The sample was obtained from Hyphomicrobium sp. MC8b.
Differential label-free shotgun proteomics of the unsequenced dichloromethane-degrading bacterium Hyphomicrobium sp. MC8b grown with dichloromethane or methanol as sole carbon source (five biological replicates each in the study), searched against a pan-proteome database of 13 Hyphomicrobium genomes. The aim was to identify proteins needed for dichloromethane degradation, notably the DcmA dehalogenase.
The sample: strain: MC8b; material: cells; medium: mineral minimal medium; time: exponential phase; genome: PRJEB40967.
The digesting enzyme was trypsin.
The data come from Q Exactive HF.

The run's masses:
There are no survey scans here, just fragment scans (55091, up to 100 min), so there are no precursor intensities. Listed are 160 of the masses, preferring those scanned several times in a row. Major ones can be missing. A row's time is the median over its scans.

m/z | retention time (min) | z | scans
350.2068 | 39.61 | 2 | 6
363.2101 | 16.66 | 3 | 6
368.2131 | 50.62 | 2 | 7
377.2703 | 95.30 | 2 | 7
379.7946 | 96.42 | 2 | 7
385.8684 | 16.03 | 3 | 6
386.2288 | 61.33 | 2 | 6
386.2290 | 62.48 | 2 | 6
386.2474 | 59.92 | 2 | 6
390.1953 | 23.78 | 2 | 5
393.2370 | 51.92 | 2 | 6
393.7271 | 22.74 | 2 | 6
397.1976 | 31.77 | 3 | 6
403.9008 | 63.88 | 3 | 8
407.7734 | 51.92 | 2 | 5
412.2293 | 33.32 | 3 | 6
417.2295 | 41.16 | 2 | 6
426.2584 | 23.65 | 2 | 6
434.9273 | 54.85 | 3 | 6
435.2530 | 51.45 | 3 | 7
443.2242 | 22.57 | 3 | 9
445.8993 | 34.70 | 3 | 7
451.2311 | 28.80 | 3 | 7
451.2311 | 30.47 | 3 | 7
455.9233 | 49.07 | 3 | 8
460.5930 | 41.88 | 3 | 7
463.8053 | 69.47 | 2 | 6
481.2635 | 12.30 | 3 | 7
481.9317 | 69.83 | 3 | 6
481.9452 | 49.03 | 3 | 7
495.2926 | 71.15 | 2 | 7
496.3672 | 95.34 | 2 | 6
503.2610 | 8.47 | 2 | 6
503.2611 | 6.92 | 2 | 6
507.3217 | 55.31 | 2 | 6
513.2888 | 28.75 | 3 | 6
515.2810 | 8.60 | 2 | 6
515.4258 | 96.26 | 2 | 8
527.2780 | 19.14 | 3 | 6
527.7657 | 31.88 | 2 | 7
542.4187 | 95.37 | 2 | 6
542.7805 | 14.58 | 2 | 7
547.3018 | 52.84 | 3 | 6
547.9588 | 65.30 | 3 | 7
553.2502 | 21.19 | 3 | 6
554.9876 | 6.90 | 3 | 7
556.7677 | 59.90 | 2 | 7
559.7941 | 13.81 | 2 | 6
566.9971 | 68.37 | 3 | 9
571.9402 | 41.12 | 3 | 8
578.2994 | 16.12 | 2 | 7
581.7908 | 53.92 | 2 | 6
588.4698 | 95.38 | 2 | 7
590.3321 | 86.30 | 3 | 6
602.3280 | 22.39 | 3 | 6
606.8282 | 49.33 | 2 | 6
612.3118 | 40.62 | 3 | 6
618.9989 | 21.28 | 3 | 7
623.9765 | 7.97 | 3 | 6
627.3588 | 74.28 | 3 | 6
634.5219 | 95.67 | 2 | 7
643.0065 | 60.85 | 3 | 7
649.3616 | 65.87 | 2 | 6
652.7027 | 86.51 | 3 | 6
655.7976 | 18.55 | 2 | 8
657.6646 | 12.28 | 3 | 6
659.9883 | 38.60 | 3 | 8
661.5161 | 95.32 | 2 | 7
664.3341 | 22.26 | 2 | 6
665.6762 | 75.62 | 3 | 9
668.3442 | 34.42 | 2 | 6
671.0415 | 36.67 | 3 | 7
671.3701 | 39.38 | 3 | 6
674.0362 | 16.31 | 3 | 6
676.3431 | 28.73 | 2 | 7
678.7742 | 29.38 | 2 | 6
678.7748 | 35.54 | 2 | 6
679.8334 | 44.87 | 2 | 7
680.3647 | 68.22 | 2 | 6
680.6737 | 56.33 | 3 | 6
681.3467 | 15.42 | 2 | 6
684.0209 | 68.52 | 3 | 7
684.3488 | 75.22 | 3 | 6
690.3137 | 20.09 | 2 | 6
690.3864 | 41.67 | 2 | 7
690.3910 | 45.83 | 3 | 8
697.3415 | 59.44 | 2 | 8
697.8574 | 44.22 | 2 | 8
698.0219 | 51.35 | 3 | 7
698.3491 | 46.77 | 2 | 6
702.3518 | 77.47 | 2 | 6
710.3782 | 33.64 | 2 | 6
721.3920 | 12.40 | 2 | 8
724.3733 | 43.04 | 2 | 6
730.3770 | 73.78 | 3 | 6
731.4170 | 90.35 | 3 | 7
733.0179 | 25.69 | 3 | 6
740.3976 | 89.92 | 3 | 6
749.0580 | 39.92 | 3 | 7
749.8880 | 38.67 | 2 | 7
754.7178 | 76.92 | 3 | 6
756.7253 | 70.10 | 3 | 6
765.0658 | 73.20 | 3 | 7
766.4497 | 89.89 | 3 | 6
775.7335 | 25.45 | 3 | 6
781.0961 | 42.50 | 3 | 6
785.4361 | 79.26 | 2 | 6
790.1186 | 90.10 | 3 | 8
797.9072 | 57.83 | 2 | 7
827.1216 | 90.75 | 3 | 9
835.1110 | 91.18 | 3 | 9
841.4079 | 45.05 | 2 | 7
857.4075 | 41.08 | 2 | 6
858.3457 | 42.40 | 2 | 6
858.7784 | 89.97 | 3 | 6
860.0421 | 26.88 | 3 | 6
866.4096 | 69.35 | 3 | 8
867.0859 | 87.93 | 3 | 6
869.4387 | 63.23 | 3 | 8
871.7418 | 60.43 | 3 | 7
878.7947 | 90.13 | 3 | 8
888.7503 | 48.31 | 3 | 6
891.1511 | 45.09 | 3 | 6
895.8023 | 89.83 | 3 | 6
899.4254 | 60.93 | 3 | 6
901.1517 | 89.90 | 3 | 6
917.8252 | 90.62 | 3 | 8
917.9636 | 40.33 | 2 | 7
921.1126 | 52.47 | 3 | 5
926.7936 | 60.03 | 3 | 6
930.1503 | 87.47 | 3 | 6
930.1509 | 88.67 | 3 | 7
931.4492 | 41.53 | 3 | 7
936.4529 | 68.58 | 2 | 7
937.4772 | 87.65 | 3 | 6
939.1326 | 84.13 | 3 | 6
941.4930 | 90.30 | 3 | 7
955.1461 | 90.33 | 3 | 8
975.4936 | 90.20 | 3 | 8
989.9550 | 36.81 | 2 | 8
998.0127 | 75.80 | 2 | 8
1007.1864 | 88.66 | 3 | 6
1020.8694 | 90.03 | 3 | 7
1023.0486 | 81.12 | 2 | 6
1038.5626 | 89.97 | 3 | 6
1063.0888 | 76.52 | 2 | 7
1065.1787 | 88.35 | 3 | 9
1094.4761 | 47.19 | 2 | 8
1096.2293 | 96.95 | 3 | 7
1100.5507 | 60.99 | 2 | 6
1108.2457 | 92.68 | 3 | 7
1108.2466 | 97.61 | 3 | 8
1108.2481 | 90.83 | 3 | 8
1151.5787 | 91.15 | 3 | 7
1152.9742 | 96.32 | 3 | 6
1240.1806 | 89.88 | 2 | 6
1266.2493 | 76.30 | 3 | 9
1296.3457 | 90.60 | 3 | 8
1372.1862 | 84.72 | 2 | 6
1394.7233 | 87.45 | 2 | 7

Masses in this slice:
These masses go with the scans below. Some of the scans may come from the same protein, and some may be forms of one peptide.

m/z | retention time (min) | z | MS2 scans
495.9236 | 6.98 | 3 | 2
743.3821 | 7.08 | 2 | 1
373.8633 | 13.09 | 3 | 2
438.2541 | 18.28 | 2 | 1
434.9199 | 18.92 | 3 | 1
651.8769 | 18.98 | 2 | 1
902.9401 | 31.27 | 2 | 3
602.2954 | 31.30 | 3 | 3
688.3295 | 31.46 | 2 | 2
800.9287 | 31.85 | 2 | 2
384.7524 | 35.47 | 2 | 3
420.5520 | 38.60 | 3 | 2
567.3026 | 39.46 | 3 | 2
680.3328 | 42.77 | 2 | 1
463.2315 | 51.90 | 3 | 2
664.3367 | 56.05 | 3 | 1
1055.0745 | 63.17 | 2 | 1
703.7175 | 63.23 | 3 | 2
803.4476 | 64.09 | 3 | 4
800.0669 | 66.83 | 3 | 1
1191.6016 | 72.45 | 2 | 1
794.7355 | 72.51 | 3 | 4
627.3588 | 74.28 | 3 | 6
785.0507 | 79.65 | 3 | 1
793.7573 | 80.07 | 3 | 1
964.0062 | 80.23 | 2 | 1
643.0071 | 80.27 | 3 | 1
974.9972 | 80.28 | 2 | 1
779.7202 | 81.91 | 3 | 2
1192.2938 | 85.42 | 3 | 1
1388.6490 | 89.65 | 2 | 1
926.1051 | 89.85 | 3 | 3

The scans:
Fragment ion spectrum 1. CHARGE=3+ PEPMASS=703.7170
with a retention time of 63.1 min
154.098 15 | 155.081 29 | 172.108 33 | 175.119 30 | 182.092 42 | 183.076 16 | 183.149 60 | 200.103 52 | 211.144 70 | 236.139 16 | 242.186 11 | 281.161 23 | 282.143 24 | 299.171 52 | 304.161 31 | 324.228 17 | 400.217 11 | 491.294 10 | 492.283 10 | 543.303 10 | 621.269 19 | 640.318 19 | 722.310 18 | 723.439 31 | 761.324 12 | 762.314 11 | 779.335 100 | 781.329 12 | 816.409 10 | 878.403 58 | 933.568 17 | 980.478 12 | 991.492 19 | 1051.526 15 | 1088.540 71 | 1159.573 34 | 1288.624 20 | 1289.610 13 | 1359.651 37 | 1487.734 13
Fragment annotation:
- 172.108: a2
- 175.119: y1
- 182.092: b2-H2O
- 183.076: b2-NH3
- 183.149: internal PL-CO
- 200.103: b2
- 211.144: internal PL
- 242.186: internal IK
- 281.161: b3-H2O
- 282.143: b3-NH3
- 299.171: b3
- 304.161: y2
- 324.228: internal PLI
- 400.217: internal KAEA
- 491.294: b5-H2O
- 492.283: b5-NH3
- 621.269: y5
- 722.310: y6
- 761.324: y7-H2O
- 762.314: y7-NH3
- 779.335: y7
- 878.403: y8
- 991.492: y9
- 1088.540: y10
- 1159.573: y11
- 1288.624: y12
- 1359.651: y13
- 1487.734: y14
Possible sequences:
- QAVPLIKAEAPLVGTGMEER - firm, 99%
Source protein: DNA-directed RNA polymerase subunit beta (rpoB, N0BCF3, Hyphomicrobium denitrificans)

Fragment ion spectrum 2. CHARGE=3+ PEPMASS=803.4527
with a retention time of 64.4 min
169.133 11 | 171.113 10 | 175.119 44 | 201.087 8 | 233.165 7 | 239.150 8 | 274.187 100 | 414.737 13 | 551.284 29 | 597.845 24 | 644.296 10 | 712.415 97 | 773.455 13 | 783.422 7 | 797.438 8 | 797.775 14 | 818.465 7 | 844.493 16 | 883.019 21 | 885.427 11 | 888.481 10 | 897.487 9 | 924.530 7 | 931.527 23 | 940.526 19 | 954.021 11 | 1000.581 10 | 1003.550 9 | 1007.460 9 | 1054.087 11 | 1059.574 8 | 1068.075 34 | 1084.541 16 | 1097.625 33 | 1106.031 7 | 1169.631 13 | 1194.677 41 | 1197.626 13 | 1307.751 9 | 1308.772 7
Fragment annotation:
- 171.113: internal VA
- 175.119: y1
- 274.187: y2
- 551.284: b10(2+)
- 597.845: y12(2+)
- 644.296: b6
- 712.415: y20(3+)
- 773.455: y7
- 797.438: prec-H2O(3+)
- 797.775: prec-NH3(3+)
- 844.493: y8
- 883.019: y17(2+)
- 888.481: b18-H2O(2+)
- 897.487: b18(2+)
- 931.527: y18-H2O(2+)
- 940.526: y18(2+)
- 954.021: b19(2+)
- 1000.581: y10
- 1003.550: b20(2+)
- 1059.574: b21-NH3(2+)
- 1068.075: b21(2+)
- 1084.541: b10-NH3
- 1097.625: y11
- 1194.677: y12
- 1197.626: b11-NH3
- 1307.751: y13
Possible sequences:
- ASDVRDTSLRLPPGVAGTIVEVR - good, 90%
Source protein: DNA-directed RNA polymerase subunit beta (rpoB, N0BCF3, Hyphomicrobium denitrificans)

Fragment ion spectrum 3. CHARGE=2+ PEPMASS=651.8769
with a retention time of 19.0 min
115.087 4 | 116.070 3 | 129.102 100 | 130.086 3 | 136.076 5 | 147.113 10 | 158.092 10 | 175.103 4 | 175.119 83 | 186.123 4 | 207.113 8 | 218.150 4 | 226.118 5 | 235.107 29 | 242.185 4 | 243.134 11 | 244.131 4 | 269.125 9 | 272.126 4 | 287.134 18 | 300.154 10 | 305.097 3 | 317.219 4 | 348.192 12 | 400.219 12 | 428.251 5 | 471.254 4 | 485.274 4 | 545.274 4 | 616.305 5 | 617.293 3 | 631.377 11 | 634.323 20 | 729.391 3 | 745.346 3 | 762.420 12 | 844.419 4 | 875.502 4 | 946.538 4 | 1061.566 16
Fragment annotation:
- 129.102: y1-H2O
- 130.086: y1-NH3
- 147.113: y1
- 218.150: y2
- 242.185: b2
- 317.219: y3
- 428.251: b4
- 631.377: y6
- 729.391: b7
- 762.420: y7
- 875.502: y8
- 946.538: y9
- 1061.566: y10
Possible sequences:
- LKDALMGKEVAK - firm, 99%
Source protein: DNA-directed RNA polymerase subunit beta (rpoB, N0BCF3, Hyphomicrobium denitrificans)

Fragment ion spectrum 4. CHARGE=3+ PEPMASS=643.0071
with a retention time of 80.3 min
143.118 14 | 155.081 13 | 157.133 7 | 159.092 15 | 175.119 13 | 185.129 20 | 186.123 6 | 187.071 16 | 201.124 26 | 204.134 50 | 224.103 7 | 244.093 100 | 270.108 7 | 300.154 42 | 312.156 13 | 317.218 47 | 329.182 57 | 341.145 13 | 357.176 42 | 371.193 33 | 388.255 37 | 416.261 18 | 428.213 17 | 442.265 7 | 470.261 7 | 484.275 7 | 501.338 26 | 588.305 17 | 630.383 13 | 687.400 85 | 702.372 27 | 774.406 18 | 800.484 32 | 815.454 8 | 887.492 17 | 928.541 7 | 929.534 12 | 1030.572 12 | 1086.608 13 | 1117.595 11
Fragment annotation:
- 155.081: internal GP
- 157.133: internal IA-CO
- 185.129: internal IA
- 186.123: y2-H2O
- 187.071: internal AD
- 204.134: y2
- 244.093: b3
- 270.108: internal DGP
- 300.154: internal IAD
- 317.218: y3
- 329.182: a4
- 341.145: internal ADGP
- 357.176: b4
- 371.193: internal GELA
- 388.255: y4
- 442.265: a5
- 470.261: b5
- 501.338: y5
- 630.383: y6
- 687.400: y7
- 800.484: y8
- 929.534: y9
- 1030.572: y10
- 1117.595: y11
Possible sequences:
- AGDIIADGPSTELGELALGK - firm, 99%
Source protein: DNA-directed RNA polymerase subunit beta (rpoB, N0BCF3, Hyphomicrobium denitrificans)
Another precursor seems to contribute: EAEVSEIGQVLSVGDGIAR (3+), giving y1 175.119, y4 416.261, y6 588.305, y8 774.406, y9 887.492

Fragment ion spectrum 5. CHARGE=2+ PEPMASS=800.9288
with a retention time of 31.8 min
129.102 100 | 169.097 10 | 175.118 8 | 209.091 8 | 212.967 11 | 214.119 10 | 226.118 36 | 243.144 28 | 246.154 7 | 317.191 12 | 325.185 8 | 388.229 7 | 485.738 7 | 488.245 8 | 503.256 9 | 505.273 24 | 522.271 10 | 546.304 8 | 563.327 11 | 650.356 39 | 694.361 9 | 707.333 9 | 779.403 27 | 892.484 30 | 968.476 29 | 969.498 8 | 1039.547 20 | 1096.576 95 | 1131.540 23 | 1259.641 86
Fragment annotation:
- 129.102: y1-H2O
- 214.119: b2
- 243.144: internal NK
- 325.185: b3-NH3
- 488.245: b4-NH3
- 505.273: b4
- 546.304: y4-NH3
- 563.327: y4
- 650.356: y5
- 694.361: y11(2+)
- 779.403: y6
- 892.484: y7
- 1039.547: y8
- 1096.576: y9
- 1259.641: y10
Possible sequences:
- VNKYGFIESPYRK - firm, 99%
Source protein: DNA-directed RNA polymerase subunit beta (rpoB, N0BCF3, Hyphomicrobium denitrificans)

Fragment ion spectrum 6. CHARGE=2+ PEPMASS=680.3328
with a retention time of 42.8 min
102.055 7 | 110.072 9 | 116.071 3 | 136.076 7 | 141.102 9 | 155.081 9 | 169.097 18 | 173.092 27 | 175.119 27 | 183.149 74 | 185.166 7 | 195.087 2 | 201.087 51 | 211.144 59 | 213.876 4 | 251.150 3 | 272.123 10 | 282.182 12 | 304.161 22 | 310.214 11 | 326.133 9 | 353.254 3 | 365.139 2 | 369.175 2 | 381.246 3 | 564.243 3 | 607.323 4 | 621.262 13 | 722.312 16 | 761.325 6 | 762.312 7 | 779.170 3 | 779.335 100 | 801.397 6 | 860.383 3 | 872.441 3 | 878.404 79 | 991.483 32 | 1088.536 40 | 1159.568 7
Relative to scan 1, this peptide measures about 749.48 Da lighter. The peaks in common include scan 1's y2, y5, y6, y7, y8, y9, y10 and y11.
Fragment annotation:
- 102.055: E immonium
- 141.102: internal AP-CO
- 169.097: internal AP
- 173.092: a2
- 175.119: y1
- 183.149: internal PL-CO
- 201.087: b2
- 211.144: internal PL
- 272.123: b3
- 282.182: internal APL
- 304.161: y2
- 310.214: internal PLV
- 369.175: b4
- 381.246: internal APLV
- 564.243: y4
- 621.262: y5
- 722.312: y6
- 761.325: y7-H2O
- 762.312: y7-NH3
- 779.335: y7
- 860.383: y8-H2O
- 878.404: y8
- 991.483: y9
- 1088.536: y10
- 1159.568: y11
Possible sequences:
- AEAPLVGTGMEER - firm, 99%
Source protein: DNA-directed RNA polymerase subunit beta (rpoB, N0BCF3, Hyphomicrobium denitrificans)

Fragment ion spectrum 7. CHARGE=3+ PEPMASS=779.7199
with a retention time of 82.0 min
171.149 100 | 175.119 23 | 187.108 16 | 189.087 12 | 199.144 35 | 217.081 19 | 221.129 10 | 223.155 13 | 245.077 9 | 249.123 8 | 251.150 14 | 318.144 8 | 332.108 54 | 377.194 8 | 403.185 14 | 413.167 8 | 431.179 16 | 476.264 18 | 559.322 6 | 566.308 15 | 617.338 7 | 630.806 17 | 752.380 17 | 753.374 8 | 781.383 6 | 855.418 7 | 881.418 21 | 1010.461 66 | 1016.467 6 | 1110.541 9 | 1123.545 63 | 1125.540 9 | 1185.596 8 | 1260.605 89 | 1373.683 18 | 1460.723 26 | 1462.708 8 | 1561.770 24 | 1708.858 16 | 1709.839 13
Fragment annotation:
- 171.149: a2
- 175.119: y1
- 187.108: internal VS
- 189.087: internal TS
- 199.144: b2
- 217.081: internal SE
- 221.129: internal FT-CO
- 223.155: internal IH-CO
- 245.077: internal ED
- 249.123: internal FT
- 251.150: internal IH
- 332.108: internal SED
- 377.194: y3
- 431.179: internal VSED
- 476.264: y4
- 630.806: y10(2+)
- 752.380: y6
- 781.383: y13(2+)
- 881.418: y7
- 1010.461: y8
- 1110.541: y19-H2O(2+)
- 1123.545: y9
- 1260.605: y10
- 1373.683: y11
- 1460.723: y12
- 1561.770: y13
Possible sequences:
- VVSEDVFTSIHIEEFEVMAR - firm, 99%
Source protein: DNA-directed RNA polymerase subunit beta (rpoB, N0BCF3, Hyphomicrobium denitrificans)

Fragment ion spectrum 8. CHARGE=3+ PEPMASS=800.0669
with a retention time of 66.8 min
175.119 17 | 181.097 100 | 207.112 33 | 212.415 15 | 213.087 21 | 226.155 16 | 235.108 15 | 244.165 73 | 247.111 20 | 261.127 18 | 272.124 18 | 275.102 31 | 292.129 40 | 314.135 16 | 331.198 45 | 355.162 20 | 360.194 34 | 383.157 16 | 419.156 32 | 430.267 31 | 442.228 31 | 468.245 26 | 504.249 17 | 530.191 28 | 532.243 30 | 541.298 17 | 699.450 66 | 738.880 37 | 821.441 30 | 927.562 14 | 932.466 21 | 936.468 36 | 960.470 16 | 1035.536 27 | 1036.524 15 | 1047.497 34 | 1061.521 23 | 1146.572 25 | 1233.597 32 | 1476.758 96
Fragment annotation:
- 226.155: y2-H2O
- 244.165: y2
- 272.124: internal GDV
- 275.102: b2-NH3
- 292.129: b2
- 314.135: internal PTD
- 331.198: y3
- 360.194: internal VM[+15.9949]L
- 419.156: internal GDVM[+15.9949]
- 430.267: y4
- 442.228: internal PTDK
- 541.298: internal PTDKV
- 738.880: y13(2+)
- 821.441: y7
- 936.468: y8
- 1035.536: y9
- 1476.758: y13
Possible sequences:
- YQGDVM[+15.9949]LVPTDKVDYIDVSPK - good, 90%
Source protein: DNA-directed RNA polymerase subunit beta (rpoB, N0BCF3, Hyphomicrobium denitrificans)

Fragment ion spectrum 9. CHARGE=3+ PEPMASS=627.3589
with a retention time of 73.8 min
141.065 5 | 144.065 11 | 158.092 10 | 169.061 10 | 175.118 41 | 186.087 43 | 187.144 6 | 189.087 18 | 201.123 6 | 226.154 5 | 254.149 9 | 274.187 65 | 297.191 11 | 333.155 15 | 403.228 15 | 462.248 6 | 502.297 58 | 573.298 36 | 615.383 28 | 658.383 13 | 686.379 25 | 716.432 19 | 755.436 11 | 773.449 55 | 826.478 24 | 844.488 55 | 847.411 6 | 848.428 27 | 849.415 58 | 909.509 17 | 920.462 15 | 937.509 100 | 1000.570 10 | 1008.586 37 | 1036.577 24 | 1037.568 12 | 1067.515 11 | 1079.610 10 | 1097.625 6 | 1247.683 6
Against scan 2, the neutral mass is about 528.28 Da lighter. Shared peaks include that scan's y1, y2, y7, y8, y10 and y11.
Fragment annotation:
- 158.092: y1-NH3
- 175.118: y1
- 189.087: a2
- 201.123: internal SL
- 254.149: internal PGV
- 274.187: y2
- 403.228: y3
- 502.297: y4
- 573.298: b5
- 615.383: y5
- 658.383: a6
- 686.379: b6
- 716.432: y6
- 755.436: y7-H2O
- 773.449: y7
- 826.478: y8-H2O
- 844.488: y8
- 909.509: a9
- 937.509: b9
- 1000.570: y10
- 1008.586: a10
- 1036.577: b10
- 1079.610: y11-H2O
- 1097.625: y11
- 1247.683: b13-H2O
Possible sequences:
- DTSLRLPPGVAGTIVEVR - firm, 99%
Source protein: DNA-directed RNA polymerase subunit beta (rpoB, N0BCF3, Hyphomicrobium denitrificans)

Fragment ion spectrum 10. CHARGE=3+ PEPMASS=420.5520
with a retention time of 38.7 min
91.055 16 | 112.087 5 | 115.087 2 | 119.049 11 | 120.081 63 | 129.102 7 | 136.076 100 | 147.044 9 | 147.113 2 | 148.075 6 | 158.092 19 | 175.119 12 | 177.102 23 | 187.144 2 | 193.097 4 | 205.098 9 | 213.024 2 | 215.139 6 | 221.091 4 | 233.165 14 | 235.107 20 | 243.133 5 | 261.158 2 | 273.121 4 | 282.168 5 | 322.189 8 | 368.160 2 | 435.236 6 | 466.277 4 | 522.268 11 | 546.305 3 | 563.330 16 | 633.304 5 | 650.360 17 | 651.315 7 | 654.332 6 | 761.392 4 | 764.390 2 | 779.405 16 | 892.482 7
Against scan 5, this peptide measures about 341.21 Da lighter. Recurring here: scan 5's y4, y5, y6 and y7.
Fragment annotation:
- 112.087: R-NH3 immonium
- 120.081: F immonium
- 129.102: y1-H2O
- 136.076: Y immonium
- 147.113: y1
- 177.102: internal GF-CO
- 193.097: a2
- 205.098: internal GF
- 215.139: internal IE-CO
- 221.091: b2
- 233.165: internal FI-CO
- 243.133: internal IE
- 261.158: internal FI
- 282.168: y4(2+)
- 368.160: b3
- 466.277: y3
- 546.305: y4-NH3
- 563.330: y4
- 650.360: y5
- 761.392: y6-H2O
- 779.405: y6
- 892.482: y7
Possible sequences:
- YGFIESPYRK - firm, 99%
Source protein: DNA-directed RNA polymerase subunit beta (rpoB, N0BCF3, Hyphomicrobium denitrificans)

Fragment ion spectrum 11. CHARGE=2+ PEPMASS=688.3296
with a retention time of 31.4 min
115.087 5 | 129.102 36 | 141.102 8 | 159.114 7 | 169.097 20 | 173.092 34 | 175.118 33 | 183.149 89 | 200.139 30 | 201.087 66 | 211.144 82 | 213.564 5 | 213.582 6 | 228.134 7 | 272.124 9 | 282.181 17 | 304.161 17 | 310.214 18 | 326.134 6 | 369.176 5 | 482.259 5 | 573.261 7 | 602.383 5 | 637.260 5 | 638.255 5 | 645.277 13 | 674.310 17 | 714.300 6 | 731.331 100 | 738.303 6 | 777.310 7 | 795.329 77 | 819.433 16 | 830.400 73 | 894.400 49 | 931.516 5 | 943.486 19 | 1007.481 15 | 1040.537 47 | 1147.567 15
Against scan 6, the neutral mass is about 15.99 Da heavier. Recurring here: scan 6's b2, b3, b4, y1 and y2. Shifted by that mass: that scan's y5 to 637.260, y6 to 738.303, y7 to 795.329, y8 to 894.400, y9 to 1007.481.
Fragment annotation:
- 173.092: a2
- 175.118: y1
- 201.087: b2
- 272.124: b3
- 282.181: internal APL
- 304.161: y2
- 310.214: internal PLV
- 369.176: b4
- 482.259: b5
- 573.261: y5-CH4SO
- 637.260: y5
- 674.310: y6-CH4SO
- 731.331: y7-CH4SO
- 738.303: y6
- 795.329: y7
- 830.400: y8-CH4SO
- 894.400: y8
- 943.486: y9-CH4SO
- 1007.481: y9
- 1040.537: y10-CH4SO
Possible sequences:
- AEAPLVGTGM[+15.9949]EER - firm, 99%
Source protein: DNA-directed RNA polymerase subunit beta (rpoB, N0BCF3, Hyphomicrobium denitrificans)

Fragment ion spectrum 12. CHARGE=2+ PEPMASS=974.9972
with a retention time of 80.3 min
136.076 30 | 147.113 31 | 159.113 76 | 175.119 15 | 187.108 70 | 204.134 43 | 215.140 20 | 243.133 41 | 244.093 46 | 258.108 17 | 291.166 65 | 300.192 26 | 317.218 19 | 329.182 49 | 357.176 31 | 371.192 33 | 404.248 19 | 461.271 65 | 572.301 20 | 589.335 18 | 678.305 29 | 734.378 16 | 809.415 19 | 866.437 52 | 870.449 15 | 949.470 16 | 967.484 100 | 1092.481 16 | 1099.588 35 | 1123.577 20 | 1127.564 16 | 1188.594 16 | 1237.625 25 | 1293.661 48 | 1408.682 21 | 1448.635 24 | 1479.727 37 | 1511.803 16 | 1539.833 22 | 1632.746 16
Fragment annotation:
- 147.113: y1
- 187.108: y2-NH3
- 204.134: y2
- 244.093: b3
- 300.192: y3-NH3
- 317.218: y3
- 329.182: a4
- 357.176: b4
- 1293.661: y13
- 1408.682: y14
- 1448.635: b15
- 1479.727: y15
Possible sequences:
- AGDIIADGPSTELGELALGK + a sodium ion in place of a proton (+21.982 Da) (site open) - tentative, 40%
Source protein: DNA-directed RNA polymerase subunit beta (rpoB, N0BCF3, Hyphomicrobium denitrificans), if the peptide is right

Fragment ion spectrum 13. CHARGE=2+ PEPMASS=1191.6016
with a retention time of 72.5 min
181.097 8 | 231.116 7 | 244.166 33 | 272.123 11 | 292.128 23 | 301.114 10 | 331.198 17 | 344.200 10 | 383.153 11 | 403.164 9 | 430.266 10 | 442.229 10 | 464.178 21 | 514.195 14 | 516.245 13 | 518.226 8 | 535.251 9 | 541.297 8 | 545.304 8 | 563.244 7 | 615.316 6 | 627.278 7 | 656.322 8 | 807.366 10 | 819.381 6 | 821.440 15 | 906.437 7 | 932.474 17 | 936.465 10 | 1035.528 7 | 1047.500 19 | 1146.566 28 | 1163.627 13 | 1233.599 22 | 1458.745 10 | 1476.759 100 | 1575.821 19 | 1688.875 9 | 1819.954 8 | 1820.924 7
Relative to scan 8, the neutral mass is about 15.99 Da lighter. Shared peaks include that scan's b2, y2, y3, y4, y7, y8, y9 and y13.
Fragment annotation:
- 231.116: internal VM
- 244.166: y2
- 272.123: internal GDV
- 292.128: b2
- 301.114: internal QGD
- 331.198: y3
- 344.200: internal VML
- 403.164: internal GDVM
- 430.266: y4
- 442.229: internal PTDK
- 464.178: b4
- 535.251: a5
- 541.297: internal PTDKV
- 563.244: b5
- 656.322: internal PTDKVD
- 807.366: b7
- 821.440: y7
- 906.437: b8
- 936.465: y8
- 1035.528: y9
- 1163.627: y10
- 1458.745: y13-H2O
- 1476.759: y13
- 1575.821: y14
- 1819.954: y16
Possible sequences:
- YQGDVMLVPTDKVDYIDVSPK - firm, 99%
Source protein: DNA-directed RNA polymerase subunit beta (rpoB, N0BCF3, Hyphomicrobium denitrificans)

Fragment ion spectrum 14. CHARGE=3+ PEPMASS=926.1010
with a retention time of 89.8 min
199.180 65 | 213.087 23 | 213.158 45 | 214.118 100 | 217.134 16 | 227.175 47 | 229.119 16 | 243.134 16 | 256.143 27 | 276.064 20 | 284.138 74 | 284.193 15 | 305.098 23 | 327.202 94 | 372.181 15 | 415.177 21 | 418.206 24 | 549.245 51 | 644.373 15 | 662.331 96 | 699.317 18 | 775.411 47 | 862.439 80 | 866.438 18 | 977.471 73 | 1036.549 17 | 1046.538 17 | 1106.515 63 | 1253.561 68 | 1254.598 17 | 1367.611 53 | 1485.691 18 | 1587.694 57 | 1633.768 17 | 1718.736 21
Fragment annotation:
- 199.180: internal IL-CO
- 213.158: internal VL
- 214.118: b2
- 227.175: internal IL
- 256.143: internal PW-CO
- 284.138: internal PW
- 284.193: internal LVA
- 327.202: b3
- 415.177: internal MPW
- 418.206: y3
- 549.245: y4
- 644.373: b6
- 662.331: y5
- 775.411: b7
- 862.439: y7
- 977.471: y8
- 1106.515: y9
- 1253.561: y10
- 1367.611: y11
- 1587.694: y13
- 1718.736: y14
Possible sequences:
- NVLVAFMPWMGYNFEDSILMNER - firm, 99%
Source protein: DNA-directed RNA polymerase subunit beta (rpoB, N0BCF3, Hyphomicrobium denitrificans)

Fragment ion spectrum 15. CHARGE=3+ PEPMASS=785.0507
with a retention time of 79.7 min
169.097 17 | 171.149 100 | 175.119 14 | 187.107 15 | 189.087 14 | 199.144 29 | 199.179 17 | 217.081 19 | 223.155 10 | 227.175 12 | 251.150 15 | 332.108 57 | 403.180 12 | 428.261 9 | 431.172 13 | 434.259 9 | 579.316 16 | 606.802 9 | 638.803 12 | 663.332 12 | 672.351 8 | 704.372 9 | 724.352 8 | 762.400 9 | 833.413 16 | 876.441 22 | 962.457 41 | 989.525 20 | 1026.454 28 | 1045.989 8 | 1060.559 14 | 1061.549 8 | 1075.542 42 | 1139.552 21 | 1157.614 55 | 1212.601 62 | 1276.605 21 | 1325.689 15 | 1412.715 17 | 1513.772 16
Relative to scan 7, the neutral mass is about 15.99 Da heavier. Shared peaks include that scan's b2 and y1. Moved by the same mass, divided by the ion's charge: scan 7's y8 to 1026.454, y9 to 1139.552, y10 to 1276.605, y10(2+) to 638.803.
Fragment annotation:
- 171.149: a2
- 175.119: y1
- 199.144: b2
- 332.108: internal SED
- 428.261: y4-CH4SO
- 606.802: y10-CH4SO(2+)
- 638.803: y10(2+)
- 704.372: y6-CH4SO
- 833.413: y7-CH4SO
- 962.457: y8-CH4SO
- 1026.454: y8
- 1075.542: y9-CH4SO
- 1139.552: y9
- 1212.601: y10-CH4SO
- 1276.605: y10
- 1325.689: y11-CH4SO
- 1412.715: y12-CH4SO
- 1513.772: y13-CH4SO
Possible sequences:
- VVSEDVFTSIHIEEFEVM[+15.9949]AR - good, 90%
Source protein: DNA-directed RNA polymerase subunit beta (rpoB, N0BCF3, Hyphomicrobium denitrificans)

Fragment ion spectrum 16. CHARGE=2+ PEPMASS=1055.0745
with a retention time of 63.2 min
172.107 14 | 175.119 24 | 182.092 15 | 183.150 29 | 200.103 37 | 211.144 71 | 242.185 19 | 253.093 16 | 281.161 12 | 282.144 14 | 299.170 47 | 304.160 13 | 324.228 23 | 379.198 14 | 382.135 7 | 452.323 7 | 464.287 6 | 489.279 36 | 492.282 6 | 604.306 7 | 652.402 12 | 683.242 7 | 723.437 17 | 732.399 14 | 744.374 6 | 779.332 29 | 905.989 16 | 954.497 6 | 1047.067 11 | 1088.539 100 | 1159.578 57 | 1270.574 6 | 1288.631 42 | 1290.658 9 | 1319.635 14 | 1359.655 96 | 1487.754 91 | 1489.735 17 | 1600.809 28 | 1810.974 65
Same neutral mass as scan 1, in a different charge state and at about the same time. Shared peaks include scan 1's y1, y2, y7, y10, y11, y12, y13 and y14.
Fragment annotation:
- 172.107: a2
- 175.119: y1
- 182.092: b2-H2O
- 183.150: internal PL-CO
- 200.103: b2
- 211.144: internal PL
- 242.185: internal IK
- 281.161: b3-H2O
- 282.144: b3-NH3
- 299.170: b3
- 304.160: y2
- 324.228: internal PLI
- 379.198: b4-NH3
- 452.323: internal PLIK
- 492.282: b5-NH3
- 652.402: internal PLIKAE
- 744.374: y14(2+)
- 779.332: y7
- 905.989: y17(2+)
- 1088.539: y10
- 1159.578: y11
- 1288.631: y12
- 1359.655: y13
- 1487.754: y14
- 1810.974: y17
Possible sequences:
- QAVPLIKAEAPLVGTGMEER - firm, 99%
Source protein: DNA-directed RNA polymerase subunit beta (rpoB, N0BCF3, Hyphomicrobium denitrificans)

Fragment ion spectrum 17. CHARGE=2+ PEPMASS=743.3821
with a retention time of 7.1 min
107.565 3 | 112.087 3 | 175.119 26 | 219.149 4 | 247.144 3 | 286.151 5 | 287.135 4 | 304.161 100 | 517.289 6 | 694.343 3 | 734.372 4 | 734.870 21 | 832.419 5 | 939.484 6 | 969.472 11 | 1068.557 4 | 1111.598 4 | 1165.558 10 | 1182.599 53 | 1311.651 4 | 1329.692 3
Fragment annotation:
- 112.087: R-NH3 immonium
- 175.119: y1
- 219.149: a2
- 247.144: b2
- 286.151: y2-H2O
- 287.135: y2-NH3
- 304.161: y2
- 517.289: b4
- 694.343: b6-NH3
- 734.372: prec-H2O(2+)
- 734.870: prec-NH3(2+)
- 832.419: y7
- 939.484: b8
- 969.472: y8
- 1182.599: b10
- 1311.651: b11
Possible sequences:
- VFNRHGVEKDER - firm, 99%
Source protein: DNA-directed RNA polymerase subunit beta (rpoB, N0BCF3, Hyphomicrobium denitrificans)

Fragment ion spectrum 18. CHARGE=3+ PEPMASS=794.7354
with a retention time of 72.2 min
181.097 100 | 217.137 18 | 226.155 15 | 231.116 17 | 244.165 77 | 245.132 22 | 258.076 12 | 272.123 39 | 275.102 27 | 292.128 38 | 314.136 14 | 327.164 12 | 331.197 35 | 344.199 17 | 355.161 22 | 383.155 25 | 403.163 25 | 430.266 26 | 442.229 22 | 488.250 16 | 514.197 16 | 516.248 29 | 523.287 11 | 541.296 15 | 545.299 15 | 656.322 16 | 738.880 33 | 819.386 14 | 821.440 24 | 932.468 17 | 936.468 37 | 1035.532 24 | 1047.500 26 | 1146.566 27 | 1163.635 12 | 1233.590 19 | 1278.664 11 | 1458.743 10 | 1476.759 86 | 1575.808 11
Same neutral mass as scan 13, in a different charge state and at about the same time. The peaks in common include scan 13's y3, y4, y7, y8, y9, y10, y13 and y14.
Fragment annotation:
- 217.137: internal ML-CO
- 226.155: y2-H2O
- 231.116: internal VM
- 244.165: y2
- 245.132: internal ML
- 272.123: internal GDV
- 275.102: b2-NH3
- 292.128: b2
- 314.136: internal PTD
- 331.197: y3
- 344.199: internal VML
- 403.163: internal GDVM
- 430.266: y4
- 442.229: internal PTDK
- 541.296: internal PTDKV
- 545.299: y5
- 656.322: internal PTDKVD
- 738.880: y13(2+)
- 821.440: y7
- 936.468: y8
- 1035.532: y9
- 1163.635: y10
- 1278.664: y11
- 1458.743: y13-H2O
- 1476.759: y13
- 1575.808: y14
Possible sequences:
- YQGDVMLVPTDKVDYIDVSPK - firm, 99%
Source protein: DNA-directed RNA polymerase subunit beta (rpoB, N0BCF3, Hyphomicrobium denitrificans)

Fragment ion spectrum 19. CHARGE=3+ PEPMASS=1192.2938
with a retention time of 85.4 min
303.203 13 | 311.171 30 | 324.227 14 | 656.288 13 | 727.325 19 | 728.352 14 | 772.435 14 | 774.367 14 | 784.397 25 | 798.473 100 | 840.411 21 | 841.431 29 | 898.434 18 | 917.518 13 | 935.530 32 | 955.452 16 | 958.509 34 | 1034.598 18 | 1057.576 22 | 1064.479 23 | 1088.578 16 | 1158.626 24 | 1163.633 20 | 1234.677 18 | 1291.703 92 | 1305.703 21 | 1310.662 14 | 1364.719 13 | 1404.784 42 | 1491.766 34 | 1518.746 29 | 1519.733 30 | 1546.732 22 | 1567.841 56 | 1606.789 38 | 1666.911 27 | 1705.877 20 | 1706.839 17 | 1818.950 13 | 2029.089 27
Fragment annotation:
- 303.203: y3
- 311.171: internal PNV
- 656.288: internal PNVSEE
- 798.473: y8
- 898.434: b17(2+)
- 917.518: y9-H2O
- 935.530: y9
- 1034.598: y10
- 1163.633: y11
- 1234.677: y12
- 1291.703: y13
- 1310.662: b12
- 1404.784: y14
- 1567.841: y15
- 1666.911: y16
- 1705.877: b33-H2O(2+)
Possible sequences:
- DIPNVSEEALKNLDEAGIVYIGAEVHPGDILVGK - good, 90%
Source protein: DNA-directed RNA polymerase subunit beta (rpoB, N0BCF3, Hyphomicrobium denitrificans)

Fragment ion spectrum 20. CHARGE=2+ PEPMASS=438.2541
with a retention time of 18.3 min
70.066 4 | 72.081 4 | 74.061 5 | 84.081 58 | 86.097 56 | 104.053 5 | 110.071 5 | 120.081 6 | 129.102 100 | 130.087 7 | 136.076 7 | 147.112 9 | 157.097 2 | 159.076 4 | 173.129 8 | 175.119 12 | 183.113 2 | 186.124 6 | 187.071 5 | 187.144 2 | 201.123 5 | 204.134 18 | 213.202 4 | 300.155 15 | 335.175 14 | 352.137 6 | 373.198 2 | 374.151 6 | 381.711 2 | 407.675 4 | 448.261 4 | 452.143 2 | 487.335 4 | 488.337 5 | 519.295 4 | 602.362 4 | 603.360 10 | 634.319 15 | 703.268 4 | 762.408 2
Compared with scan 3, this peptide measures about 427.25 Da lighter. The peaks in common include scan 3's y1. Shifted by that mass: that scan's y6 to 204.134 (y2 here), y7 to 335.175 (y3 here), y8 to 448.261 (y4 here), y9 to 519.295 (y5 here), y10 to 634.319 (y6 here).
Fragment annotation:
- 84.081: K-NH3 immonium
- 86.097: L/I immonium
- 104.053: M immonium
- 129.102: y1-H2O
- 130.087: y1-NH3
- 147.112: y1
- 186.124: y2-H2O
- 204.134: y2
- 300.155: internal DAL
- 335.175: y3
- 373.198: y7-NH3(2+)
- 381.711: y7(2+)
- 448.261: y4
- 519.295: y5
- 634.319: y6
- 762.408: y7
Possible sequences:
- LKDALMGK - firm, 99%
Source protein: DNA-directed RNA polymerase subunit beta (rpoB, N0BCF3, Hyphomicrobium denitrificans)

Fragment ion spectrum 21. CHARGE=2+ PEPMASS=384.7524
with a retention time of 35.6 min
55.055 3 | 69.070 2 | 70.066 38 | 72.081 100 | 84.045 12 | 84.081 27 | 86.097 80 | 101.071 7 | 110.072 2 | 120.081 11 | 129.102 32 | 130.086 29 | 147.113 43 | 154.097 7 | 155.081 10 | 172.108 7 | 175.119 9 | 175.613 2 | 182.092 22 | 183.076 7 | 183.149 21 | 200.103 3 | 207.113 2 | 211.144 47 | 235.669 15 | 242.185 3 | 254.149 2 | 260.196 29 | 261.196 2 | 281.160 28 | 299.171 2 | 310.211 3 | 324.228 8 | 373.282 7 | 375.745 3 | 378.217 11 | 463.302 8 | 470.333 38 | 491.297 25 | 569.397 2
Against scan 16, the neutral mass is about 1340.64 Da lighter. Recurring here: that scan's b2 and b3. Shifted by that mass, divided by the ion's charge: scan 16's y14 to 147.113 (y1 here), y17 to 470.333 (y4 here), y17(2+) to 235.669 (y4(2+) here).
Fragment annotation:
- 70.066: P immonium
- 72.081: V immonium
- 84.045: Q-NH3 immonium
- 84.081: K-NH3 immonium
- 86.097: L/I immonium
- 101.071: a1
- 129.102: y1-H2O
- 130.086: y1-NH3
- 147.113: y1
- 172.108: a2
- 182.092: b2-H2O
- 183.076: b2-NH3
- 183.149: internal PL-CO
- 200.103: b2
- 211.144: internal PL
- 235.669: y4(2+)
- 242.185: y2-H2O
- 260.196: y2
- 281.160: b3-H2O
- 299.171: b3
- 310.211: internal VPL
- 324.228: internal PLI
- 373.282: y3
- 375.745: prec-H2O(2+)
- 378.217: b4-H2O
- 470.333: y4
- 491.297: b5-H2O
- 569.397: y5
Possible sequences:
- QAVPLIK - firm, 99%
Source protein: DNA-directed RNA polymerase subunit beta (rpoB, N0BCF3, Hyphomicrobium denitrificans)

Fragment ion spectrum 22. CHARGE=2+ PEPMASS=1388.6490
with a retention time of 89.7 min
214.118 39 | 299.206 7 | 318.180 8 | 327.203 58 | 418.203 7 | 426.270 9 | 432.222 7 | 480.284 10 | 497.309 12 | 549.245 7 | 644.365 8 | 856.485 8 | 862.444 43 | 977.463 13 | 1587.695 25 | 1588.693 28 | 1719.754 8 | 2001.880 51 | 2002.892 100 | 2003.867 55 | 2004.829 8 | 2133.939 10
The same neutral mass as scan 14, in a different charge state and at about the same time. The peaks in common include that scan's b2, b3, b6, y3, y4, y7, y8 and y13.
Fragment annotation:
- 214.118: b2
- 299.206: a3
- 318.180: internal VAF
- 327.203: b3
- 418.203: y3
- 426.270: b4
- 480.284: b5-NH3
- 497.309: b5
- 549.245: y4
- 644.365: b6
- 862.444: y7
- 977.463: y8
- 1587.695: y13
- 1588.693: y13 iso1
- 2001.880: b17
- 2002.892: b17 iso1
Possible sequences:
- NVLVAFMPWMGYNFEDSILMNER - firm, 99%
Source protein: DNA-directed RNA polymerase subunit beta (rpoB, N0BCF3, Hyphomicrobium denitrificans)

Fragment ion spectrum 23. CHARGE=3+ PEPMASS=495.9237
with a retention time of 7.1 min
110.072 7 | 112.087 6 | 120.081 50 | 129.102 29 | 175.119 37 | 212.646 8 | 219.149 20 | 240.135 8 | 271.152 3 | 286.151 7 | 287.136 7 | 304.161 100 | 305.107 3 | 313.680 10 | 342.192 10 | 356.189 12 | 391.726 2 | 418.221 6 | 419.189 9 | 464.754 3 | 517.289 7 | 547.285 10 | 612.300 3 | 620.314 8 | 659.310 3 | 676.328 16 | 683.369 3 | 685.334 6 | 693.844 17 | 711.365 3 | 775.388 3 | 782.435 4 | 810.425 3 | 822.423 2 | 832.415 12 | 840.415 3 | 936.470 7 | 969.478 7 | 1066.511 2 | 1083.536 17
Same neutral mass as scan 17, at another charge and at about the same time. Recurring here: scan 17's b4, y1, y2, y7 and y8.
Fragment annotation:
- 110.072: H immonium
- 112.087: R-NH3 immonium
- 120.081: F immonium
- 175.119: y1
- 219.149: a2
- 271.152: internal NR
- 286.151: y2-H2O
- 287.136: y2-NH3
- 304.161: y2
- 356.189: b6(2+)
- 418.221: internal FNR
- 419.189: y3
- 517.289: b4
- 547.285: y4
- 620.314: y10(2+)
- 659.310: y5-NH3
- 676.328: y5
- 685.334: y11-NH3(2+)
- 693.844: y11(2+)
- 711.365: b6
- 775.388: y6
- 832.415: y7
- 969.478: y8
Possible sequences:
- VFNRHGVEKDER - firm, 99%
Source protein: DNA-directed RNA polymerase subunit beta (rpoB, N0BCF3, Hyphomicrobium denitrificans)

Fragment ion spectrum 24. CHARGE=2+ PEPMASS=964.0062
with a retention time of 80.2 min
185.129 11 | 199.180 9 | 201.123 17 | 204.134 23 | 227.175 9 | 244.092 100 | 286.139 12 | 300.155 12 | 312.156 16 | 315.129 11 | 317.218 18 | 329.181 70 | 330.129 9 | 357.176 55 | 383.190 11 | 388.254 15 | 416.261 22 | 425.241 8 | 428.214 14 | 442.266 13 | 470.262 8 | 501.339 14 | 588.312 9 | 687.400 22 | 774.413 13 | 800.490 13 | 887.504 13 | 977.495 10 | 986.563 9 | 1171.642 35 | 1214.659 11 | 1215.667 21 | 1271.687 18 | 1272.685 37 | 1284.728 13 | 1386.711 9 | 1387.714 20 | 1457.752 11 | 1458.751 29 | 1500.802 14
Same neutral mass as scan 4, at another charge and at about the same time. The peaks in common include that scan's b4, b5, y2, y3, y4, y5, y7 and y8.
Fragment annotation:
- 185.129: internal IA
- 199.180: internal II-CO
- 204.134: y2
- 227.175: internal II
- 244.092: b3
- 286.139: internal GDI
- 300.155: internal IAD
- 317.218: y3
- 329.181: a4
- 357.176: b4
- 388.254: y4
- 442.266: a5
- 470.262: b5
- 501.339: y5
- 687.400: y7
- 800.490: y8
- 1214.659: y12
- 1271.687: y13
- 1386.711: y14
- 1457.752: y15
Possible sequences:
- AGDIIADGPSTELGELALGK - firm, 99%
Source protein: DNA-directed RNA polymerase subunit beta (rpoB, N0BCF3, Hyphomicrobium denitrificans)
Another precursor seems to contribute: EAEVSEIGQVLSVGDGIAR (2+), giving b3 330.129, y4 416.261, y6 588.312, y8 774.413, y10 986.563, y12 1171.642, y13 1284.728, y15 1500.802

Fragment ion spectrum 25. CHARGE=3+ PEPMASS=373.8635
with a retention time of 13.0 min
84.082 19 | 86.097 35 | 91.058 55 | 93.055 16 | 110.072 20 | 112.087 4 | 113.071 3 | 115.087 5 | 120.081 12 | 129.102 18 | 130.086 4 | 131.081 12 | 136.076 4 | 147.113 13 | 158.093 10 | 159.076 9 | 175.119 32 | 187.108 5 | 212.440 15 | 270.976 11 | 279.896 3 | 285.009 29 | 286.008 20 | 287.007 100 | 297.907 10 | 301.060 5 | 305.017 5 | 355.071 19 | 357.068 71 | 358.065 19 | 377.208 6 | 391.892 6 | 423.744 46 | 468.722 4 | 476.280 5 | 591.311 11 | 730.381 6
Fragment annotation:
- 86.097: L/I immonium
- 112.087: R-NH3 immonium
- 131.081: a2
- 158.093: y1-NH3
- 159.076: b2
- 175.119: y1
- 423.744: y7(2+)
- 476.280: y4
- 591.311: y5
- 730.381: y6-NH3
Possible sequences:
- ASDVRDTSLR - firm, 99%
Source protein: DNA-directed RNA polymerase subunit beta (rpoB, N0BCF3, Hyphomicrobium denitrificans)

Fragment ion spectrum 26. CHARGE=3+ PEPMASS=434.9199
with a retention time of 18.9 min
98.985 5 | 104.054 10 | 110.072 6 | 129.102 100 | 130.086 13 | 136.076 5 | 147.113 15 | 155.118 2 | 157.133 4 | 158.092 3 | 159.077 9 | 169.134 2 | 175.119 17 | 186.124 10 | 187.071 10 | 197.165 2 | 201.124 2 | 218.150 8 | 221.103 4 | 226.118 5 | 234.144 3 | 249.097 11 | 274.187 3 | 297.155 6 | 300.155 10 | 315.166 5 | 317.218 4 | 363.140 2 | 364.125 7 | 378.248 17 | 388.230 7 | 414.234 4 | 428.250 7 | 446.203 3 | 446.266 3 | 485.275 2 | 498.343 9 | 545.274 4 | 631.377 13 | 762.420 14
The same neutral mass as scan 3, at another charge and at about the same time. Shared peaks include that scan's b4, y1, y2, y3, y6 and y7.
Fragment annotation:
- 104.054: M immonium
- 129.102: y1-H2O
- 130.086: y1-NH3
- 147.113: y1
- 201.124: y2-NH3
- 218.150: y2
- 300.155: internal DAL
- 315.166: internal KDA
- 317.218: y3
- 414.234: internal GKEV
- 428.250: b4
- 446.266: y4
- 631.377: y6
- 762.420: y7
Possible sequences:
- LKDALMGKEVAK - firm, 99%
Source protein: DNA-directed RNA polymerase subunit beta (rpoB, N0BCF3, Hyphomicrobium denitrificans)

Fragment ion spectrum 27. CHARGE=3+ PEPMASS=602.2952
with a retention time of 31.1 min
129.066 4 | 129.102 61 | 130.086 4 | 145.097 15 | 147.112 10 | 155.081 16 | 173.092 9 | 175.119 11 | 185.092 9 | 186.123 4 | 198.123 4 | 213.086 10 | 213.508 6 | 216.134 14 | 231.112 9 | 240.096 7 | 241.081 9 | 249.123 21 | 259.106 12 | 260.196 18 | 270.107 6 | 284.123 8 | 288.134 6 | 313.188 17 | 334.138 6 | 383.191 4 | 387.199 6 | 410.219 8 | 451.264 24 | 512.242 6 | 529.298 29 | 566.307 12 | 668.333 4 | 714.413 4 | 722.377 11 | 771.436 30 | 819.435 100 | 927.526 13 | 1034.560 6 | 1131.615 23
Fragment annotation:
- 145.097: a2
- 155.081: b2-H2O
- 173.092: b2
- 175.119: y1
- 185.092: internal PS
- 198.123: internal SK-H2O
- 213.086: internal DP
- 216.134: internal SK
- 284.123: b3-H2O
- 313.188: internal PSK
- 410.219: y7(2+)
- 451.264: y3
- 566.307: y10(2+)
- 722.377: y6
- 819.435: y7
- 1034.560: y9
- 1131.615: y10
Possible sequences:
- ATEEQDPSKPGVDIYR - good, 90%
Source protein: DNA-directed RNA polymerase subunit beta (rpoB, N0BCF3, Hyphomicrobium denitrificans)

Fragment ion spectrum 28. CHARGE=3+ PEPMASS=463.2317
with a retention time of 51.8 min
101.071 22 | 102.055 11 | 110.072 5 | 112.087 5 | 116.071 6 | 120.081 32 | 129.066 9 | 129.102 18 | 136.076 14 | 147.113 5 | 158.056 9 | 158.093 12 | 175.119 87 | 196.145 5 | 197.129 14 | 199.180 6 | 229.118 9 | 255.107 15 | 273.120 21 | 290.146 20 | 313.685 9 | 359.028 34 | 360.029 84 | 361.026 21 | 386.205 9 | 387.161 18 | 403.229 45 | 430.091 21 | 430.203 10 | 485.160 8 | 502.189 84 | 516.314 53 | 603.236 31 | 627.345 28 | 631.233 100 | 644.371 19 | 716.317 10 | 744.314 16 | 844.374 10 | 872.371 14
Fragment annotation:
- 101.071: Q immonium
- 102.055: E immonium
- 112.087: R-NH3 immonium
- 158.093: y1-NH3
- 175.119: y1
- 229.118: internal LD
- 255.107: b2-NH3
- 273.120: y2-NH3
- 290.146: y2
- 313.685: y5-H2O(2+)
- 386.205: y3-NH3
- 387.161: b3
- 403.229: y3
- 485.160: b4-NH3
- 502.189: b4
- 516.314: y4
- 603.236: a5
- 627.345: y5-NH3
- 631.233: b5
- 644.371: y5
- 716.317: a6
- 744.314: b6
- 844.374: a7
- 872.371: b7
Possible sequences:
- DRDDELQILDR - firm, 99%
Source protein: DNA-directed RNA polymerase subunit beta (rpoB, N0BCF3, Hyphomicrobium denitrificans)

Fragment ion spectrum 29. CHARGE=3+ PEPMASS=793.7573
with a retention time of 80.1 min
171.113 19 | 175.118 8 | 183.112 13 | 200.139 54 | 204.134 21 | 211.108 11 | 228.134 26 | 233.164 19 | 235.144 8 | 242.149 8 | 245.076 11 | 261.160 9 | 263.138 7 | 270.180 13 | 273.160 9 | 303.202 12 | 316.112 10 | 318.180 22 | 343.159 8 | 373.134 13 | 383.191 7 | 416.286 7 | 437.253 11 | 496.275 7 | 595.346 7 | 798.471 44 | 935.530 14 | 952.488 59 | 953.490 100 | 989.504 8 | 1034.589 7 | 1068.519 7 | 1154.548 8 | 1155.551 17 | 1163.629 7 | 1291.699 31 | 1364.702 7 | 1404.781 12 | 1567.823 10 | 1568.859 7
Relative to scan 19, the neutral mass is about 1195.61 Da lighter. The peaks in common include that scan's y3, y8, y9, y10, y11, y13 and y14.
Fragment annotation:
- 200.139: a2
- 204.134: y2
- 211.108: b2-NH3
- 228.134: b2
- 242.149: internal AGI
- 270.180: internal GIV
- 303.202: y3
- 316.112: internal DEA
- 343.159: b3
- 373.134: internal DEAG
- 383.191: internal PGDI
- 416.286: y4
- 496.275: internal PGDIL
- 595.346: internal PGDILV
- 798.471: y8
- 935.530: y9
- 1034.589: y10
- 1163.629: y11
- 1291.699: y13
- 1404.781: y14
Possible sequences:
- NLDEAGIVYIGAEVHPGDILVGK - firm, 99%
Source protein: DNA-directed RNA polymerase subunit beta (rpoB, N0BCF3, Hyphomicrobium denitrificans)

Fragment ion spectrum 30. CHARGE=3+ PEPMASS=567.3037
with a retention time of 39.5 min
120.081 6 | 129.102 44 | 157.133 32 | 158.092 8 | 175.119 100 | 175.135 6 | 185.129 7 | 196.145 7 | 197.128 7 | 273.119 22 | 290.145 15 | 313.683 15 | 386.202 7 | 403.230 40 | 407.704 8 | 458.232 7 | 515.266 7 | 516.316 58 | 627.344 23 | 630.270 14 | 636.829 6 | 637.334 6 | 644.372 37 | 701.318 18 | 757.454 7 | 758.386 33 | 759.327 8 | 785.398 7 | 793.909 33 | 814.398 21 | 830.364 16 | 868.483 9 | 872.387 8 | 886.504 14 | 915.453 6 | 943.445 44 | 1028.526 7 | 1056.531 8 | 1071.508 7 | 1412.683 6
Against scan 28, this peptide measures about 312.22 Da heavier. The peaks in common include scan 28's y1, y2, y3, y4 and y5. Moved by the same mass: scan 28's b4 to 814.398 (b7 here), b5 to 943.445 (b8 here), b6 to 1056.531 (b9 here).
Fragment annotation:
- 157.133: a2
- 158.092: y1-NH3
- 175.119: y1
- 185.129: b2
- 273.119: y2-NH3
- 290.145: y2
- 313.683: y5-H2O(2+)
- 386.202: y3-NH3
- 403.230: y3
- 407.704: b7(2+)
- 516.316: y4
- 627.344: y5-NH3
- 636.829: y10(2+)
- 637.334: y10(2+) iso1
- 644.372: y5
- 757.454: y6
- 758.386: y12(2+)
- 785.398: y13-NH3(2+)
- 793.909: y13(2+)
- 814.398: b7
- 868.483: y7-H2O
- 886.504: y7
- 915.453: a8
- 943.445: b8
- 1056.531: b9
Possible sequences:
- LAKDRDDELQILDR - firm, 99%
Source protein: DNA-directed RNA polymerase subunit beta (rpoB, N0BCF3, Hyphomicrobium denitrificans)

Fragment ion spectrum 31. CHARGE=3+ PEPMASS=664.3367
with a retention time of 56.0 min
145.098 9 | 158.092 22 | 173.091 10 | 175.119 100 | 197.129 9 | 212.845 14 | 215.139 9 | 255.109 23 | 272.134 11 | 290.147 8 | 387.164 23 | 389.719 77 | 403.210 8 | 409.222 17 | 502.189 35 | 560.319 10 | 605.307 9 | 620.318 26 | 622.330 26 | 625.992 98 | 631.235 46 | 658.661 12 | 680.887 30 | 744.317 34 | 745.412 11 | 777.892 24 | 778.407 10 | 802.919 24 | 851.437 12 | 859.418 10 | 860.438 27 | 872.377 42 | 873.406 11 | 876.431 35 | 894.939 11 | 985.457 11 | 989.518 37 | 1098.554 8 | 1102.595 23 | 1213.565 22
Relative to scan 28, the neutral mass is about 603.31 Da heavier. The peaks in common include that scan's b3, b4, b5, b6, b7 and y1.
Fragment annotation:
- 158.092: y1-NH3
- 175.119: y1
- 255.109: b2-NH3
- 272.134: b2
- 387.164: b3
- 389.719: y6(2+)
- 409.222: y3
- 502.189: b4
- 560.319: y9(2+)
- 605.307: y5-NH3
- 622.330: y5
- 625.992: y15(3+)
- 631.235: b5
- 658.661: prec-NH3(3+)
- 680.887: y11(2+)
- 744.317: b6
- 745.412: y12(2+)
- 802.919: y13(2+)
- 851.437: y14-H2O(2+)
- 860.438: y14(2+)
- 872.377: b7
- 876.431: y7-NH3
- 985.457: b8
- 989.518: y8-NH3
- 1098.554: b9
- 1102.595: y9-NH3
- 1213.565: b10
Possible sequences:
- DRDDELQILDRNVYAR - firm, 99%
Source protein: DNA-directed RNA polymerase subunit beta (rpoB, N0BCF3, Hyphomicrobium denitrificans)

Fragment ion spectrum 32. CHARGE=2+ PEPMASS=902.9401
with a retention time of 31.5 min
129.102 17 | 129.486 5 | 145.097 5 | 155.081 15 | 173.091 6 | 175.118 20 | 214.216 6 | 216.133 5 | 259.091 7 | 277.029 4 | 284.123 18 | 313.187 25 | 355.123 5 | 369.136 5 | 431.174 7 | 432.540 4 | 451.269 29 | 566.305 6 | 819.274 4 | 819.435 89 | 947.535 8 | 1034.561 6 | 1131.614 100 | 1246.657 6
The same neutral mass as scan 27, at another charge and at about the same time. The peaks in common include that scan's b2, y1, y3, y7, y9, y10 and y10(2+).
Fragment annotation:
- 145.097: a2
- 155.081: b2-H2O
- 173.091: b2
- 175.118: y1
- 216.133: internal SK
- 259.091: internal EE
- 284.123: b3-H2O
- 313.187: internal PSK
- 431.174: b4
- 451.269: y3
- 566.305: y10(2+)
- 819.435: y7
- 947.535: y8
- 1034.561: y9
- 1131.614: y10
- 1246.657: y11
Possible sequences:
- ATEEQDPSKPGVDIYR - firm, 99%
Source protein: DNA-directed RNA polymerase subunit beta (rpoB, N0BCF3, Hyphomicrobium denitrificans)

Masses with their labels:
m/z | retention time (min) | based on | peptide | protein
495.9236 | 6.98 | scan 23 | VFNRHGVEKDER | rpoB
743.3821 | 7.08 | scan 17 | VFNRHGVEKDER | rpoB
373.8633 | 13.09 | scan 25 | ASDVRDTSLR | rpoB
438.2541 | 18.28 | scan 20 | LKDALMGK | rpoB
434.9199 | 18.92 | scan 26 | LKDALMGKEVAK | rpoB
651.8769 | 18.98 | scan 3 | LKDALMGKEVAK | rpoB
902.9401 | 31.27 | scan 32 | ATEEQDPSKPGVDIYR | rpoB
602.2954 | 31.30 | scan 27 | ATEEQDPSKPGVDIYR | rpoB
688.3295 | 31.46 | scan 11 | AEAPLVGTGM[+15.9949]EER | rpoB
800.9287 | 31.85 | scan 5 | VNKYGFIESPYRK | rpoB
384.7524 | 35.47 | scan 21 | QAVPLIK | rpoB
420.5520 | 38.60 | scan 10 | YGFIESPYRK | rpoB
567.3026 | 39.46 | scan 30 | LAKDRDDELQILDR | rpoB
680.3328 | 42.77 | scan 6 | AEAPLVGTGMEER | rpoB
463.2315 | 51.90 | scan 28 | DRDDELQILDR | rpoB
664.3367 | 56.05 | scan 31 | DRDDELQILDRNVYAR | rpoB
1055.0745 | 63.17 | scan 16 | QAVPLIKAEAPLVGTGMEER | rpoB
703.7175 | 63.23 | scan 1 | QAVPLIKAEAPLVGTGMEER | rpoB
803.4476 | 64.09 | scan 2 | ASDVRDTSLRLPPGVAGTIVEVR | rpoB
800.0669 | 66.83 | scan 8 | YQGDVM[+15.9949]LVPTDKVDYIDVSPK | rpoB
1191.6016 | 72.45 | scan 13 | YQGDVMLVPTDKVDYIDVSPK | rpoB
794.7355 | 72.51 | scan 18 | YQGDVMLVPTDKVDYIDVSPK | rpoB
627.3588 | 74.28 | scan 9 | DTSLRLPPGVAGTIVEVR | rpoB
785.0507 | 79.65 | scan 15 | VVSEDVFTSIHIEEFEVM[+15.9949]AR | rpoB
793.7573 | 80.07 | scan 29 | NLDEAGIVYIGAEVHPGDILVGK | rpoB
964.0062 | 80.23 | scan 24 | AGDIIADGPSTELGELALGK | rpoB
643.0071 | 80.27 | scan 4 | AGDIIADGPSTELGELALGK | rpoB
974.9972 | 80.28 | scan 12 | AGDIIADGPSTELGELALGK + a sodium ion in place of a proton (+21.982 Da) (site open) (only a guess) | rpoB, if the peptide is right
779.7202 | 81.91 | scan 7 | VVSEDVFTSIHIEEFEVMAR | rpoB
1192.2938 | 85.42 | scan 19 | DIPNVSEEALKNLDEAGIVYIGAEVHPGDILVGK | rpoB
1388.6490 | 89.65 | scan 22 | NVLVAFMPWMGYNFEDSILMNER | rpoB
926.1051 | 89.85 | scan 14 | NVLVAFMPWMGYNFEDSILMNER | rpoB

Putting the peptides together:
- Scans 1, 2, 3, 4, 5, 6, 7, 8, 9, 10, 11, 13, 14, 15, 16, 17, 18, 19, 20, 21, 22, 23, 24, 25, 26, 27, 28, 29, 30, 31 and 32: 21 peptides of DNA-directed RNA polymerase subunit beta (rpoB, N0BCF3, Hyphomicrobium denitrificans). These scans cover residues 590-602, 647-667, 697-716, 745-760, 787-849, 861-894, 918-952 and 964-994 of its 1383 residues. Scan 12 may belong here too.